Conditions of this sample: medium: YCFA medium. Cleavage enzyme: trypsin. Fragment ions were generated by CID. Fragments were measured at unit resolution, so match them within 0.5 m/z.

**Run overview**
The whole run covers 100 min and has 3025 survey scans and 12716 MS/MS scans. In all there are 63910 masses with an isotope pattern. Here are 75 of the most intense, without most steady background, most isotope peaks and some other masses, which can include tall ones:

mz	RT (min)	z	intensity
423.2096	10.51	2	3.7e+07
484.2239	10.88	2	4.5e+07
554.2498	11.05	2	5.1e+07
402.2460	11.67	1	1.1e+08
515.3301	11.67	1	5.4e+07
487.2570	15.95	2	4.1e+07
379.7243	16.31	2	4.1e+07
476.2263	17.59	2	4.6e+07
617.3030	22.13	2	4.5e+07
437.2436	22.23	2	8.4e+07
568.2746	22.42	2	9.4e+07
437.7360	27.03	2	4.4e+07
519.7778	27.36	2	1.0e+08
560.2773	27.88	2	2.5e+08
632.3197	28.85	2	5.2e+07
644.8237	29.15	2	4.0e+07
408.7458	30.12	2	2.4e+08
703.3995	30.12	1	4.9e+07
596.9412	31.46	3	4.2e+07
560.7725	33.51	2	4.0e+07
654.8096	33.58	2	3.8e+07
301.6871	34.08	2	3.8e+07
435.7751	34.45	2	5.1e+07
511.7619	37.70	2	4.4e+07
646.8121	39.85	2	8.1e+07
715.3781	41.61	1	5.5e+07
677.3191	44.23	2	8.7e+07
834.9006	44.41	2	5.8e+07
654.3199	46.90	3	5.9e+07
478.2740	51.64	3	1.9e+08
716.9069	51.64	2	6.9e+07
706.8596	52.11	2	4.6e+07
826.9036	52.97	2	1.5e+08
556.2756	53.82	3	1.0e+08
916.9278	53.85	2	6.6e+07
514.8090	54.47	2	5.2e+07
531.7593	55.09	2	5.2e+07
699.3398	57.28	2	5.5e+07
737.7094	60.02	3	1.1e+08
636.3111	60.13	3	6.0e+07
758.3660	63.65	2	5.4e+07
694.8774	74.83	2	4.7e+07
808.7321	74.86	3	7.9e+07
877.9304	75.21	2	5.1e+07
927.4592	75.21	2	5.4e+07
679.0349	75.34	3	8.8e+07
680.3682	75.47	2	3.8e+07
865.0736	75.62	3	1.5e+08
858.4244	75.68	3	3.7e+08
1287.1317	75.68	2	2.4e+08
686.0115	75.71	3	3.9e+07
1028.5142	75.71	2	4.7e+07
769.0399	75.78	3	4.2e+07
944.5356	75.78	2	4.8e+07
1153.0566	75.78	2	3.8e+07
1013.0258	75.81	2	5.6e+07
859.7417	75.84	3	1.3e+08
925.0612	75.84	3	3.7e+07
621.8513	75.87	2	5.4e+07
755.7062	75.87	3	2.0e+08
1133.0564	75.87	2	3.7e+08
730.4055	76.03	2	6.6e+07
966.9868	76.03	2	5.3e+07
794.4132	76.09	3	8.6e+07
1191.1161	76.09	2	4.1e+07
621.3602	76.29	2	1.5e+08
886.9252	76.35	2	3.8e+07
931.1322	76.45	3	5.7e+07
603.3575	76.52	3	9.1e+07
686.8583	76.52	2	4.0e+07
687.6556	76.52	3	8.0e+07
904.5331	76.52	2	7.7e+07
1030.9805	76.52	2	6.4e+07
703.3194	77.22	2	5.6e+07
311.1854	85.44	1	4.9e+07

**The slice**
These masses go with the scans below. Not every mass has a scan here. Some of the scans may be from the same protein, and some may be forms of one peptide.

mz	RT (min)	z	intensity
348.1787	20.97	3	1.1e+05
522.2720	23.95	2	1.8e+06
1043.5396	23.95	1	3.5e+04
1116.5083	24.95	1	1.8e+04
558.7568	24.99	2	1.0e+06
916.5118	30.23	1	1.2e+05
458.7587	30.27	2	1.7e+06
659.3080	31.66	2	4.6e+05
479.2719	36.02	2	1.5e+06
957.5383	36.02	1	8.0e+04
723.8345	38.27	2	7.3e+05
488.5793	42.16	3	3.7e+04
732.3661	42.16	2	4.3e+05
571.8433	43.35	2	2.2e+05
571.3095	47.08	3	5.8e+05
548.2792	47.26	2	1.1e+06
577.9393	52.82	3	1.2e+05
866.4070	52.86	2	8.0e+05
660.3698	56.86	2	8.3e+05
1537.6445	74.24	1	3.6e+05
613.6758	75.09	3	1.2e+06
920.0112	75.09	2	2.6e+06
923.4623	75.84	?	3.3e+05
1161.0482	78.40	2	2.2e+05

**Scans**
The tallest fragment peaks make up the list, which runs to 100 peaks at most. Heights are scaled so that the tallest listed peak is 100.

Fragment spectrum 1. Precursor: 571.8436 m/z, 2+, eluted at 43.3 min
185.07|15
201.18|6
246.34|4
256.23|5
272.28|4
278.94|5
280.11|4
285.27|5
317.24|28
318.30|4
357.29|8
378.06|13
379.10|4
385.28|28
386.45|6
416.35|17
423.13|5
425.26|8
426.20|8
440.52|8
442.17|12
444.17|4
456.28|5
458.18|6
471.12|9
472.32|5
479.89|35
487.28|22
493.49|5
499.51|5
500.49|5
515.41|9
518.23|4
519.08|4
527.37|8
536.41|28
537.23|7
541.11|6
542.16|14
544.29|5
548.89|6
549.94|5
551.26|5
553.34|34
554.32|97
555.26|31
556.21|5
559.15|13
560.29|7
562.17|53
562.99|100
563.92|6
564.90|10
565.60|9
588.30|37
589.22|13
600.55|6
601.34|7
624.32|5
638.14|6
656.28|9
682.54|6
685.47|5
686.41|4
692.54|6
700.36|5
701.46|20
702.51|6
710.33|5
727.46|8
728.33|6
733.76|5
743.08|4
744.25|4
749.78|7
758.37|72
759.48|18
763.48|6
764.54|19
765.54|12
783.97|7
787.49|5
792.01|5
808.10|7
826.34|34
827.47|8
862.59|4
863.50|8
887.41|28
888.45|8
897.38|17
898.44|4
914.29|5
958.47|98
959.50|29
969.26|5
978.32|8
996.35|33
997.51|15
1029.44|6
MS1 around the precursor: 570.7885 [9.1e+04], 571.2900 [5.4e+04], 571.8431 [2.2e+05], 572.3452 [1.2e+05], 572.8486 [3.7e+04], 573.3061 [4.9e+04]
Match: IAAEGLTAVAVK (high)
Peak annotations:
b2+	185.07
b3+	256.23
y3+	317.24
b4+	385.28
b4+ 13C	386.45
y4+	416.35
b5+	442.17
y10++	479.89
y5+	487.28
y11++	515.41
precursor-H2O++	562.99
y6+	588.30
y6+ 13C	589.22
b7+	656.28
y7+	701.46
y7+ 13C	702.51
b8+	727.46
y8+	758.37
y8+ 13C	759.48
b9+	826.34
b9+ 13C	827.47
y9+	887.41
y9+ 13C	888.45
b10+	897.38
b10+ 13C	898.44
y10+	958.47
y10+ 13C	959.50
b11+	996.35
b11+ 13C	997.51
y11+	1029.44

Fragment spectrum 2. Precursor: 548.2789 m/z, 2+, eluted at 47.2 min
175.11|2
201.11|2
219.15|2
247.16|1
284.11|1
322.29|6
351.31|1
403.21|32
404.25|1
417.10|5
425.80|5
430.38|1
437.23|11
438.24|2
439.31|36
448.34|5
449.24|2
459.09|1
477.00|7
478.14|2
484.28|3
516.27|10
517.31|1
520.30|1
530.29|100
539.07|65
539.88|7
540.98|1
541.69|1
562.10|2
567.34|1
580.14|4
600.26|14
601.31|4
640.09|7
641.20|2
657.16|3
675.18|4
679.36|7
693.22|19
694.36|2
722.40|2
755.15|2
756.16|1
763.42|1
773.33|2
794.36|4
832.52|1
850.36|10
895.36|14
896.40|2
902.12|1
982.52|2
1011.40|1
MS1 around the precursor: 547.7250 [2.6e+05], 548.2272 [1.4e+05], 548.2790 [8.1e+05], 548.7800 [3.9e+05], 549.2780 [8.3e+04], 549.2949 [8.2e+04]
Match: LSTDYIPMR (high)
Peak annotations:
y1+	175.11
b2+	201.11
y3+	403.21
y3+ 13C	404.25
b4+	417.10
y7-H2O++	439.31
y7++	448.34
y4+	516.27
y4+ 13C	517.31
precursor-H2O++	539.07
b5-H2O+	562.10
b5+	580.14
b6-H2O+	675.18
y5+	679.36
b6+	693.22
b6+ 13C	694.36
y6+	794.36
y7+	895.36
y7+ 13C	896.40

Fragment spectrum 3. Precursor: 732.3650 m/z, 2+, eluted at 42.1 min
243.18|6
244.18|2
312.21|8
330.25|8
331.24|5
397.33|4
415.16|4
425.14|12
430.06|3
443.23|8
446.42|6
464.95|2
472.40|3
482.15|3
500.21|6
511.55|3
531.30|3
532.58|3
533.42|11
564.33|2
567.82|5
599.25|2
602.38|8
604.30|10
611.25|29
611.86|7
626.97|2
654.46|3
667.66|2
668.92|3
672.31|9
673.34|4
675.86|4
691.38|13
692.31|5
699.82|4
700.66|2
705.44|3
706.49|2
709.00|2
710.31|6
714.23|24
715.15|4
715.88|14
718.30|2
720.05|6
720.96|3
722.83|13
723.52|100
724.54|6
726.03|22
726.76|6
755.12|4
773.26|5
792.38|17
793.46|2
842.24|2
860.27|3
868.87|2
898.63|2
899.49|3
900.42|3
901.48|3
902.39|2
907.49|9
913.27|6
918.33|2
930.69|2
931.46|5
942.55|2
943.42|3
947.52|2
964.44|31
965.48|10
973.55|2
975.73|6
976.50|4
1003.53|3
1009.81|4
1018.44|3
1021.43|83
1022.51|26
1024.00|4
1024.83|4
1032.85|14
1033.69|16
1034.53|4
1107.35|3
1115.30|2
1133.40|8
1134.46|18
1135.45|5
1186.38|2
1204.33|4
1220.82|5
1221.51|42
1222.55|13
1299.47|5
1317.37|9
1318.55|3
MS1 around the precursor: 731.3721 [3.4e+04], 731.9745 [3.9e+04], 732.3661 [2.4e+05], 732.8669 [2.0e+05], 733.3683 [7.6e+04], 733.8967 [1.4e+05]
Match: IESIGGDTSASDALK (high)
Peak annotations:
b3-H2O+	312.21
b3+	330.25
y3+	331.24
a4+	415.16
b4-H2O+	425.14
b4+	443.23
b5-H2O+	482.15
b5+	500.21
y5+	533.42
y13-H2O++	602.38
y6+	604.30
y13++	611.25
b7+	672.31
y7+	691.38
y7+ 13C	692.31
precursor-H2O++	723.52
b8+	773.26
y8+	792.38
y8+ 13C	793.46
y9+	907.49
b10+	931.46
y10+	964.44
y10+ 13C	965.48
y11-H2O+	1003.53
b11+	1018.44
y11+	1021.43
y11+ 13C	1022.51
b12+	1133.40
y12+	1134.46
y12+ 13C	1135.45
y13+	1221.51
y13+ 13C	1222.55

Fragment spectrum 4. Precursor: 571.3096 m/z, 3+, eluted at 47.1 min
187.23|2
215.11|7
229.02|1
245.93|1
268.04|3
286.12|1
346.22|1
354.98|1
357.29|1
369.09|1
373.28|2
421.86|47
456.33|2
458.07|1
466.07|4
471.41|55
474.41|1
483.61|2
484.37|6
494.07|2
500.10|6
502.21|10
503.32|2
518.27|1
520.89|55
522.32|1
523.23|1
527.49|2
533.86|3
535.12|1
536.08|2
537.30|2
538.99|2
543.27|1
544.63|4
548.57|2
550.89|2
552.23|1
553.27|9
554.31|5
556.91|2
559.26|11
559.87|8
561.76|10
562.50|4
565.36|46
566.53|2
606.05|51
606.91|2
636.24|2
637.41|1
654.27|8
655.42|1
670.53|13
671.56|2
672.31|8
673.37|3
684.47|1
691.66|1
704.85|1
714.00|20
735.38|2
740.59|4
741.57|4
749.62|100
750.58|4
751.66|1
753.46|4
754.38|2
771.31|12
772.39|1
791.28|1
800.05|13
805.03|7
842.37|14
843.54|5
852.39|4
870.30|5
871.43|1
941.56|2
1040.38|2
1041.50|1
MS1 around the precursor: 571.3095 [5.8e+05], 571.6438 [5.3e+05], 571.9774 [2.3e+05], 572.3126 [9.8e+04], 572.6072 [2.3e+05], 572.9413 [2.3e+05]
Match: LTASEGIVVPYVHGGGR (high)
Peak annotations:
b3-H2O+	268.04
y8++	421.86
y9++	471.41
b5+	502.21
b5+ 13C	503.32
y10++	520.89
b6+	559.26
precursor-H2O+++	565.36
y12++	606.05
b7-H2O+	654.27
b7-H2O+ 13C	655.42
y13++	670.53
b7+	672.31
b7+ 13C	673.37
y14++	714.00
y15++	749.62
b8-H2O+	753.46
b8-H2O+ 13C	754.38
b8+	771.31
b8+ 13C	772.39
y16++	800.05
y8+	842.37
y8+ 13C	843.54
y9+	941.56
y10+	1040.38
y10+ 13C	1041.50

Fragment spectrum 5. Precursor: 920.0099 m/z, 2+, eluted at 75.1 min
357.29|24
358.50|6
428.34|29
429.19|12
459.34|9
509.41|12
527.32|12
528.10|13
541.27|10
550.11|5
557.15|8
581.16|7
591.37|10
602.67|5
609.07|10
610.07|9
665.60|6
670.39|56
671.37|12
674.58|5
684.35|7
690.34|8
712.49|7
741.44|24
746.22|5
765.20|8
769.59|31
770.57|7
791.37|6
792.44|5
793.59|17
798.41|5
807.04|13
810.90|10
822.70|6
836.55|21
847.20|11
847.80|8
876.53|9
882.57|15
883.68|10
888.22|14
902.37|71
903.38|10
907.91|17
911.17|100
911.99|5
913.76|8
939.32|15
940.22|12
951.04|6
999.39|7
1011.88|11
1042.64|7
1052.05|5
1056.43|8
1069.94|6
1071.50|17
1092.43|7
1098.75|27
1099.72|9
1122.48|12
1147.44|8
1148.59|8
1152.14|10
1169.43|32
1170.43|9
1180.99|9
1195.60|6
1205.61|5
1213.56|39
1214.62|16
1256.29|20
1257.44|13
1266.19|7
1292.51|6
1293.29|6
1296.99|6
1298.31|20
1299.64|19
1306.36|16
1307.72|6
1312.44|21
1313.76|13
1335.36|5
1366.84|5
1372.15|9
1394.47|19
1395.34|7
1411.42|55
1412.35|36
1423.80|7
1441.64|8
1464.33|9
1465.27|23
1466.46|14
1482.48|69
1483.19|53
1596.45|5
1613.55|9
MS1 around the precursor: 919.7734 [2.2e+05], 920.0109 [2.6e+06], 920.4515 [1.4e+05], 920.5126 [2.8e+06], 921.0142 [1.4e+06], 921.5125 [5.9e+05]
Match: LIGNEVDSELVELAPIK (high)
Peak annotations:
y3+	357.29
y4+	428.34
b5-H2O+	509.41
b5+	527.32
y5+	541.27
y6+	670.39
y6+ 13C	671.37
b7+	741.44
y7+	769.59
y7+ 13C	770.57
y15++	807.04
y8+	882.57
y8+ 13C	883.68
precursor-H2O++	911.17
b9-H2O+	939.32
y10+	1098.75
y10+ 13C	1099.72
b11+	1169.43
b11+ 13C	1170.43
y11-H2O+	1195.60
y11+	1213.56
y11+ 13C	1214.62
b13+	1411.42
b13+ 13C	1412.35
y13-H2O+	1423.80
y13+	1441.64
b14+	1482.48

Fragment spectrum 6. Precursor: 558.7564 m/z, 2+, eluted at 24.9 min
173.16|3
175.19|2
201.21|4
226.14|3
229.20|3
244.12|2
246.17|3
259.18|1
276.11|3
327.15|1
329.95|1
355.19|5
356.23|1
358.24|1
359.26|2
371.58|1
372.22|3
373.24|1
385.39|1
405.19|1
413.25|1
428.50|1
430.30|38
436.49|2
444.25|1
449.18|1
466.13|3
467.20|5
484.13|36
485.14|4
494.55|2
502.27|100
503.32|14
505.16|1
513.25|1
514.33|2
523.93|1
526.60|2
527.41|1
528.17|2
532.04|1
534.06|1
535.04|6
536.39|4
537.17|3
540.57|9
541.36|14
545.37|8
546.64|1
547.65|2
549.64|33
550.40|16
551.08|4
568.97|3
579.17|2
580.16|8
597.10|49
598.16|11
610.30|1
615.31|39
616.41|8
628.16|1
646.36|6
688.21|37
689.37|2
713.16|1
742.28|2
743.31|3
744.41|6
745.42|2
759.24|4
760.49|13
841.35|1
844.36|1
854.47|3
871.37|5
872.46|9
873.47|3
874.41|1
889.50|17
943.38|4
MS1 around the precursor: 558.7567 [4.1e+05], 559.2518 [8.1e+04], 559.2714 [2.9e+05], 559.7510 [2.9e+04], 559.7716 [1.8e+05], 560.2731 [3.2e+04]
Match: ENEELPEEK (high)
Peak annotations:
b2-H2O+	226.14
b2+	244.12
y2+	276.11
b3-H2O+	355.19
b4-H2O+	484.13
y4+	502.27
y4+ 13C	503.32
precursor-H2O++	549.64
y5+ or b5+	615.31
y6+	744.41
y6+ 13C	745.42

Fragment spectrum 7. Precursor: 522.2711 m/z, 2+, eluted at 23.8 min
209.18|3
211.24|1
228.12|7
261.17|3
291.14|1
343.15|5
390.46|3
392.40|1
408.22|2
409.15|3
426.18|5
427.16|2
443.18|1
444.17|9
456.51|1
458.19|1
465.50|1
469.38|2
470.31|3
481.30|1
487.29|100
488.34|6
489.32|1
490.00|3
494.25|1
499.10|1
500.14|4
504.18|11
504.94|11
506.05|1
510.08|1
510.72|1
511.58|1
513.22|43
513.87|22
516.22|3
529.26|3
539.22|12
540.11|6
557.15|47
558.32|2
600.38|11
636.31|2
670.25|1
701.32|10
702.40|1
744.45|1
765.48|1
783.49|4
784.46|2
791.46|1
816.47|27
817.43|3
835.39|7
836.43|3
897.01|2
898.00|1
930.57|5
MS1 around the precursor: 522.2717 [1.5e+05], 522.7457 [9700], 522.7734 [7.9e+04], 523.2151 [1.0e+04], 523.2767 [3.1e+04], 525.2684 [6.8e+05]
Match: INDTIPENK (high)
Peak annotations:
b2+	228.12
y2+	261.17
b3+	343.15
b4-H2O+	426.18
b4+	444.17
y4-H2O+	469.38
y4-NH3+	470.31
y4+	487.29
y4+ 13C	488.34
precursor-H2O++	513.22
b5-H2O+	539.22
b5+	557.15
b5+ 13C	558.32
y5+	600.38
b6-H2O+	636.31
y6+	701.32
y6+ 13C	702.40
b7+	783.49
b7+ 13C	784.46
y7+	816.47
y7+ 13C	817.43
y8+	930.57

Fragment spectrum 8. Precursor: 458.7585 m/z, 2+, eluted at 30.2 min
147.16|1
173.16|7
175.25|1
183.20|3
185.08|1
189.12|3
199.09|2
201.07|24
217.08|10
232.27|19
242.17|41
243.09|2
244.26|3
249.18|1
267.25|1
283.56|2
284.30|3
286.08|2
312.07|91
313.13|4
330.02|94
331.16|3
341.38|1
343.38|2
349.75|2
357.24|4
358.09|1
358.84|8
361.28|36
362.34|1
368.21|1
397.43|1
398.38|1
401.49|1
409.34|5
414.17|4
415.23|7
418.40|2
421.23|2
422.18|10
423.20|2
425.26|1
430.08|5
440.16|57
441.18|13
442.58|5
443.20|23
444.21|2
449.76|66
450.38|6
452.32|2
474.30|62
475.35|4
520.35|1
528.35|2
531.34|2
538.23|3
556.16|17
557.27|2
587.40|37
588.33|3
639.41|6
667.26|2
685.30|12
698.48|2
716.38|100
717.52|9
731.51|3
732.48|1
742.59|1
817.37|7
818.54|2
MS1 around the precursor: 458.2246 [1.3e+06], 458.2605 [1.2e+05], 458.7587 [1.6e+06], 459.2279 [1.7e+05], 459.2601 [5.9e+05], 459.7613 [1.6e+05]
Match: VTEIIEGR (high)
Peak annotations:
a2+	173.16
b2-H2O+	183.20
b2+	201.07
y2+	232.27
b3-H2O+	312.07
b3+	330.02
y6++	358.84
y3+	361.28
y3+ 13C	362.34
y7++	409.34
a4+	415.23
b4+	443.20
b4+ 13C	444.21
precursor-H2O++	449.76
y4+	474.30
y4+ 13C	475.35
b5-H2O+	538.23
b5+	556.16
b5+ 13C	557.27
y5+	587.40
y5+ 13C	588.33
b6-H2O+	667.26
b6+	685.30
y6-H2O+	698.48
y6+	716.38
y6+ 13C	717.52
y7+	817.37
y7+ 13C	818.54

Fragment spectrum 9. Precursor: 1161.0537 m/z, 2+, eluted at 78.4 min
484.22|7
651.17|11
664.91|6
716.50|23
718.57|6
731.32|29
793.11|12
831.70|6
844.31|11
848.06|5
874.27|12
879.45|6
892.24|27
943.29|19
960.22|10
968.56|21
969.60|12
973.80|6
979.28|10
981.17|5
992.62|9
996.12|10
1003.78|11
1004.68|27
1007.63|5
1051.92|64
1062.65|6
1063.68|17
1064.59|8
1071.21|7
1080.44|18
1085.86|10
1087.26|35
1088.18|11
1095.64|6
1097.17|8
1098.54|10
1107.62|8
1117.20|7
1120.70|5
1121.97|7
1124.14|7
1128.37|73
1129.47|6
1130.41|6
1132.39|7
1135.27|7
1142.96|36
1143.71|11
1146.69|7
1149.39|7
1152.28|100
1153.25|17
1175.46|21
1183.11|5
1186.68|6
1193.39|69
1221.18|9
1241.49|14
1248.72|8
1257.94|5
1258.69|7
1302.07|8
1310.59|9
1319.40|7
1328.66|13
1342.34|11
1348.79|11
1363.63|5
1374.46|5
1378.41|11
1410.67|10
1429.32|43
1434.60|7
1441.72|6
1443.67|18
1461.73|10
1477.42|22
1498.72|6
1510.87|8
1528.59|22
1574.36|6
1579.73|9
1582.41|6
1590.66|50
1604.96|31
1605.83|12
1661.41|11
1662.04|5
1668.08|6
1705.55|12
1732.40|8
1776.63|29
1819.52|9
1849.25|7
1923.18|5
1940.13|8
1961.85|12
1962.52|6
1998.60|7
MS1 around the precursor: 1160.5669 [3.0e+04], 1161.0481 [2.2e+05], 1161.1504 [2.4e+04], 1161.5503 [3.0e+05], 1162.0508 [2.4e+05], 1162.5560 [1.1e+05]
Match: GSLDESGFVSTIGQVIADYYAE (fairly high)
Peak annotations:
y6+	731.32
b8+	793.11
y7+	844.31
b9-H2O+	874.27
b9+	892.24
y8+	943.29
b10+	979.28
y9+	1071.21
b11+	1080.44
y10+	1128.37
y10+ 13C	1129.47
precursor-H2O++	1152.28
b12-H2O+	1175.46
b12+	1193.39
y11+	1241.49
b14+	1378.41
b15+	1477.42
y14+	1528.59
b16+	1590.66
b18+	1776.63

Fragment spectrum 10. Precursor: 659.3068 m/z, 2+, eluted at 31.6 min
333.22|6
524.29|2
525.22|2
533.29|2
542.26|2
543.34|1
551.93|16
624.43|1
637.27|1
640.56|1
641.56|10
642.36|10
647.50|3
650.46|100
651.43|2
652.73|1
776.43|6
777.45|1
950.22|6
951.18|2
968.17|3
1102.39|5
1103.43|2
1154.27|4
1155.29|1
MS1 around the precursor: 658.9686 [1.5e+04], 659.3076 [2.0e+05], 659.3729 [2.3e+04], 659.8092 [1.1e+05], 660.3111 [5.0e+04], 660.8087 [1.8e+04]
Match: QSPNDENTVWK (high)
Peak annotations:
y2+	333.22
b5-NH3+	525.22
y4+	533.29
b5+	542.26
y9++	551.93
y5+	647.50
precursor-H2O++	650.46
y6+	776.43
y6+ 13C	777.45
y9+	1102.39
y9+ 13C	1103.43

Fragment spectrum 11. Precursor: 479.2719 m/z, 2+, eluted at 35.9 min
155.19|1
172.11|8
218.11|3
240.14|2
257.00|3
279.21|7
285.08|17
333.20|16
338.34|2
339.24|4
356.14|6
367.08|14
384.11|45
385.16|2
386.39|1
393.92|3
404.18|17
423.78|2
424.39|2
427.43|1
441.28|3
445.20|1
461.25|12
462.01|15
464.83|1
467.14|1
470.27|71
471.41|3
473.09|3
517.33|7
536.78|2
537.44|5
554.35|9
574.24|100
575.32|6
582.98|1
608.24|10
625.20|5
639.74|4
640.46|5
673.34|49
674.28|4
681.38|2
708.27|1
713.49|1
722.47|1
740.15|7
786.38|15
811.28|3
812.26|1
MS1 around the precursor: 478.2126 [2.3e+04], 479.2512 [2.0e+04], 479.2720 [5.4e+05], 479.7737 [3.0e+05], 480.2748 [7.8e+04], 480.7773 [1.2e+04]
Match: GNLVGIADAK (high)
Peak annotations:
b2+	172.11
y2+	218.11
a3+	257.00
b3+	285.08
y3+	333.20
a4+	356.14
b4-NH3+	367.08
b4+	384.11
b4+ 13C	385.16
y8++	393.92
y4+	404.18
b5+	441.28
precursor-H2O++	470.27
y5+	517.33
b6+	554.35
y6+	574.24
y6+ 13C	575.32
b7-NH3+	608.24
b7+	625.20
y7+	673.34
y7+ 13C	674.28
b8+	740.15
y8+	786.38
b9+	811.28
b9+ 13C	812.26

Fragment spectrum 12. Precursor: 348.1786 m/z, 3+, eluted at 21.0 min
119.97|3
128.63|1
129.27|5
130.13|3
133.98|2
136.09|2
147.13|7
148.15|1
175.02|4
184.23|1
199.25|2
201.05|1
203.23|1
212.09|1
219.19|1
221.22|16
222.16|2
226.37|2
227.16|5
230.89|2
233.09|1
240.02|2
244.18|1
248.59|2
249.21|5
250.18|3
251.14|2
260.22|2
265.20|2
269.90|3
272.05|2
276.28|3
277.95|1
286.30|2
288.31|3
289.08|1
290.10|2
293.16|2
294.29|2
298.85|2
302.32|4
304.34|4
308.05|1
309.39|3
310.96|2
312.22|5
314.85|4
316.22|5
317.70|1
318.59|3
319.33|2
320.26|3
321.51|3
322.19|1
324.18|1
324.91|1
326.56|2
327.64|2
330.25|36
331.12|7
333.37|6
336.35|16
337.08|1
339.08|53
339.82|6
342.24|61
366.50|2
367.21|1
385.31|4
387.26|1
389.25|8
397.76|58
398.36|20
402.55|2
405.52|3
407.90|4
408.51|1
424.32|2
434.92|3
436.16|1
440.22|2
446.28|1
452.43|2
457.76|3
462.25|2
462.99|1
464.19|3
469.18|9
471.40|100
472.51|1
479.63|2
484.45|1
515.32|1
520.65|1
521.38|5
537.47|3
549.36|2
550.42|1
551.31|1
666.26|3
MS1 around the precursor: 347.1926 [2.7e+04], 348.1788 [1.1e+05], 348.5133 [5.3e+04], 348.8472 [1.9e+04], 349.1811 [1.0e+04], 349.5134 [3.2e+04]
Match: TFKEENFK (medium) / TFSIGFNEK (very low)
Peak annotations for the first candidate:
y1+	147.13
a2+	221.22
b2+	249.21
y2+	294.29
precursor-H2O+++	342.24
y6++	397.76
y7++	471.40
y5+	666.26

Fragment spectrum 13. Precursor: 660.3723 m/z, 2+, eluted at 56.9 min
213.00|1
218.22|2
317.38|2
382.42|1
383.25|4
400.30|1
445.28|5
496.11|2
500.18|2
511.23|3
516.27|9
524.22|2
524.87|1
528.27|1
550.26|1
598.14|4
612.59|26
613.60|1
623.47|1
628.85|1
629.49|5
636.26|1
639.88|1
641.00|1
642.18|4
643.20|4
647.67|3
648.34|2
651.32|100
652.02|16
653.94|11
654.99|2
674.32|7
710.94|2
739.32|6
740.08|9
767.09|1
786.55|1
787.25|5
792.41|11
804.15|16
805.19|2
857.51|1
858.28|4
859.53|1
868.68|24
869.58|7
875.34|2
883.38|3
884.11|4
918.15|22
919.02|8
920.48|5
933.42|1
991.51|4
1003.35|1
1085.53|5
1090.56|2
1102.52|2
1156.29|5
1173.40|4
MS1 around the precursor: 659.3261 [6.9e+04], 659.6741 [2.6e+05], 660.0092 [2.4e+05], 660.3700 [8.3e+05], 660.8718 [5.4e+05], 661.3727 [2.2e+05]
Match: QTVAQYIAQVAK (high)
Peak annotations:
y2+	218.22
b4-NH3+	383.25
y4+	445.28
b5-NH3+	511.23
y5+	516.27
y6+	629.49
precursor-H2O++	651.32
b6-NH3+	674.32
y7+	792.41
y8+	920.48
y9+	991.51
b10-NH3+	1085.53
y10+	1090.56
b10+	1102.52

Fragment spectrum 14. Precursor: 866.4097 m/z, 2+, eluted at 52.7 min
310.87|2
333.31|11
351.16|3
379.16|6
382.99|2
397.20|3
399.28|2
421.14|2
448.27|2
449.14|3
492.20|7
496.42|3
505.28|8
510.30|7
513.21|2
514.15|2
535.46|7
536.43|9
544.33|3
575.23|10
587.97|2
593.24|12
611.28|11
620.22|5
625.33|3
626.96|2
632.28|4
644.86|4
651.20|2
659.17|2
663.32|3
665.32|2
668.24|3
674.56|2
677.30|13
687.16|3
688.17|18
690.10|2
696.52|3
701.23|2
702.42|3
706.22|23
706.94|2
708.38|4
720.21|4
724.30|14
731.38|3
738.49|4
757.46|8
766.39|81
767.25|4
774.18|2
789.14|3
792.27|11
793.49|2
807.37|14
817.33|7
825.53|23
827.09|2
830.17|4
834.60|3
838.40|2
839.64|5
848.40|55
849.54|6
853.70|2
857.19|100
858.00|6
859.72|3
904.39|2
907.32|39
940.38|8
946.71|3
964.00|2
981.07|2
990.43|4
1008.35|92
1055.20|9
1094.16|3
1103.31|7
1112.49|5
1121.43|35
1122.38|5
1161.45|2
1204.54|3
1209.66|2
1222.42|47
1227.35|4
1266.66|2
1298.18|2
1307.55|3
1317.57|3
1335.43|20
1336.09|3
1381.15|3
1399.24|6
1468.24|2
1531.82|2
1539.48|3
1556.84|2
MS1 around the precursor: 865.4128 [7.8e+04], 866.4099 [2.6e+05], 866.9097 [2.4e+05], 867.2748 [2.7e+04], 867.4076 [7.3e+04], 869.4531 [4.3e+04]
Match: EAPVLTITDDGDGDSAR (high)
Peak annotations:
y3+	333.31
b4-H2O+	379.16
b4+	397.20
y4+	448.27
b5-H2O+	492.20
y5+	505.28
b5+	510.30
b6-H2O+	593.24
b6+	611.28
y6+	620.22
y7+	677.30
a7+	696.52
b7-H2O+	706.22
b7+	724.30
y15-H2O++	757.46
y15++	766.39
y8-H2O+	774.18
y8+	792.27
b8-H2O+	807.37
b8+	825.53
precursor-H2O++	857.19
y9+	907.32
b9+	940.38
y10-H2O+	990.43
y10+	1008.35
b10+	1055.20
b11+	1112.49
y11+	1121.43
y11+ 13C	1122.38
y12-H2O+	1204.54
y12+	1222.42
b13-H2O+	1266.66
y13-H2O+	1317.57
y13+	1335.43

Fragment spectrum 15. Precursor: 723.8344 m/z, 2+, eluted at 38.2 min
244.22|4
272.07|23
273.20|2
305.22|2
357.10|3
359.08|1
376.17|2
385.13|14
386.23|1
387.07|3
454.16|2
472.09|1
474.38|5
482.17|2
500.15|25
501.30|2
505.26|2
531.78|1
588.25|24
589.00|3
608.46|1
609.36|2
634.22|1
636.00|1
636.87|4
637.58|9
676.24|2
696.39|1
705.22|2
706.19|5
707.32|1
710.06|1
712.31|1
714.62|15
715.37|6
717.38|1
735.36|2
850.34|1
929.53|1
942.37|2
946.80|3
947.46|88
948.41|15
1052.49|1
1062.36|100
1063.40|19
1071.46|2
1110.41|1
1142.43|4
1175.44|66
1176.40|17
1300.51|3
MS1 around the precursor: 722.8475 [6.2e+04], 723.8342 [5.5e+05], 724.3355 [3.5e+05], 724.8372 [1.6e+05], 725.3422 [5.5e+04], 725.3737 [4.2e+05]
Match: DGVIDPDTEEAGTK (high)
Peak annotations:
a3+	244.22
b3+	272.07
a4+	357.10
y4+	376.17
b4+	385.13
b4+ 13C	386.23
y9++	474.38
b5-H2O+	482.17
b5+	500.15
b5+ 13C	501.30
y5+	505.26
y11++	588.25
y6+	634.22
y12++	637.58
b7+	712.31
precursor-H2O++	714.62
y7+	735.36
b9+	942.37
y9+	947.46
y9+ 13C	948.41
y10+	1062.36
y10+ 13C	1063.40
b10+	1071.46
b11+	1142.43
y11+	1175.44
y11+ 13C	1176.40
b13+	1300.51

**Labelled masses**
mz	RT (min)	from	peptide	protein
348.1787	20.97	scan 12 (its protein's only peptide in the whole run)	TFKEENFK (uncertain)	Uncharacterized protein (A0A1M5T2D0), if the peptide is right (rests on one peptide)
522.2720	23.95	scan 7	INDTIPENK	Trypsin-like peptidase domain-containing protein (A0A1M5QH79)
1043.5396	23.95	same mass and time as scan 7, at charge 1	INDTIPENK	Trypsin-like peptidase domain-containing protein (A0A1M5QH79)
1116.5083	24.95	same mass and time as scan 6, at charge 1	ENEELPEEK	tsf
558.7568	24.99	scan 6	ENEELPEEK	tsf
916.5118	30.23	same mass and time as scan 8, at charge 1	VTEIIEGR	Trypsin-like peptidase domain-containing protein (A0A1M5QH79)
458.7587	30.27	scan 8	VTEIIEGR	Trypsin-like peptidase domain-containing protein (A0A1M5QH79)
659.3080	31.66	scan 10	QSPNDENTVWK	Multiple sugar transport system substrate-binding protein (A0A1M5UV39)
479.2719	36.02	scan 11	GNLVGIADAK	Trypsin-like peptidase domain-containing protein (A0A1M5QH79)
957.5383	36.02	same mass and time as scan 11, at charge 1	GNLVGIADAK	Trypsin-like peptidase domain-containing protein (A0A1M5QH79)
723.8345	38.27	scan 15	DGVIDPDTEEAGTK	Multiple sugar transport system substrate-binding protein (A0A1M5UV39)
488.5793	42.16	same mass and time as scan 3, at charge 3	IESIGGDTSASDALK	Raffinose/stachyose/melibiose transport system substrate-binding protein (A0A1M5Z072)
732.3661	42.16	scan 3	IESIGGDTSASDALK	Raffinose/stachyose/melibiose transport system substrate-binding protein (A0A1M5Z072)
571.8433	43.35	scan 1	IAAEGLTAVAVK	tsf
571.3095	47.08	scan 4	LTASEGIVVPYVHGGGR	tsf
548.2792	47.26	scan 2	LSTDYIPMR	Trypsin-like peptidase domain-containing protein (A0A1M5QH79)
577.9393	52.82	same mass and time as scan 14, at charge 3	EAPVLTITDDGDGDSAR	Multiple sugar transport system substrate-binding protein (A0A1M5UV39)
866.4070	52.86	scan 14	EAPVLTITDDGDGDSAR	Multiple sugar transport system substrate-binding protein (A0A1M5UV39)
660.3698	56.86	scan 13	QTVAQYIAQVAK	tsf
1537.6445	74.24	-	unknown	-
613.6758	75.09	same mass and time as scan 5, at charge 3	LIGNEVDSELVELAPIK	Multiple sugar transport system substrate-binding protein (A0A1M5UV39)
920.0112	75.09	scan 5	LIGNEVDSELVELAPIK	Multiple sugar transport system substrate-binding protein (A0A1M5UV39)
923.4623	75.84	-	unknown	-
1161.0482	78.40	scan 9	GSLDESGFVSTIGQVIADYYAE	Raffinose/stachyose/melibiose transport system substrate-binding protein (A0A1M5Z072)

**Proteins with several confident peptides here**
- Scans 1, 4, 6 and 13: 4 peptides of Elongation factor Ts (tsf, A0A1M5YT49, Butyrivibrio fibrisolvens). These scans cover residues 56-67, 148-164, 223-231 and 268-279 of its 317 residues.
- Scans 2, 7, 8 and 11: 4 peptides of Trypsin-like peptidase domain-containing protein (SAMN02745229_00313, A0A1M5QH79, Butyrivibrio fibrisolvens). These scans cover residues 181-188, 364-372, 419-427 and 453-462 of its 486 residues.
- Scans 3 and 9: 2 peptides of Raffinose/stachyose/melibiose transport system substrate-binding protein (SAMN02745229_01877, A0A1M5Z072, Butyrivibrio fibrisolvens). These scans cover residues 79-93 and 414-435 of its 435 residues.
- Scans 5, 10, 14 and 15: 4 peptides of Multiple sugar transport system substrate-binding protein (SAMN02745229_00753, A0A1M5UV39, Butyrivibrio fibrisolvens). These scans cover residues 288-301, 334-350, 363-379 and 440-450 of its 547 residues.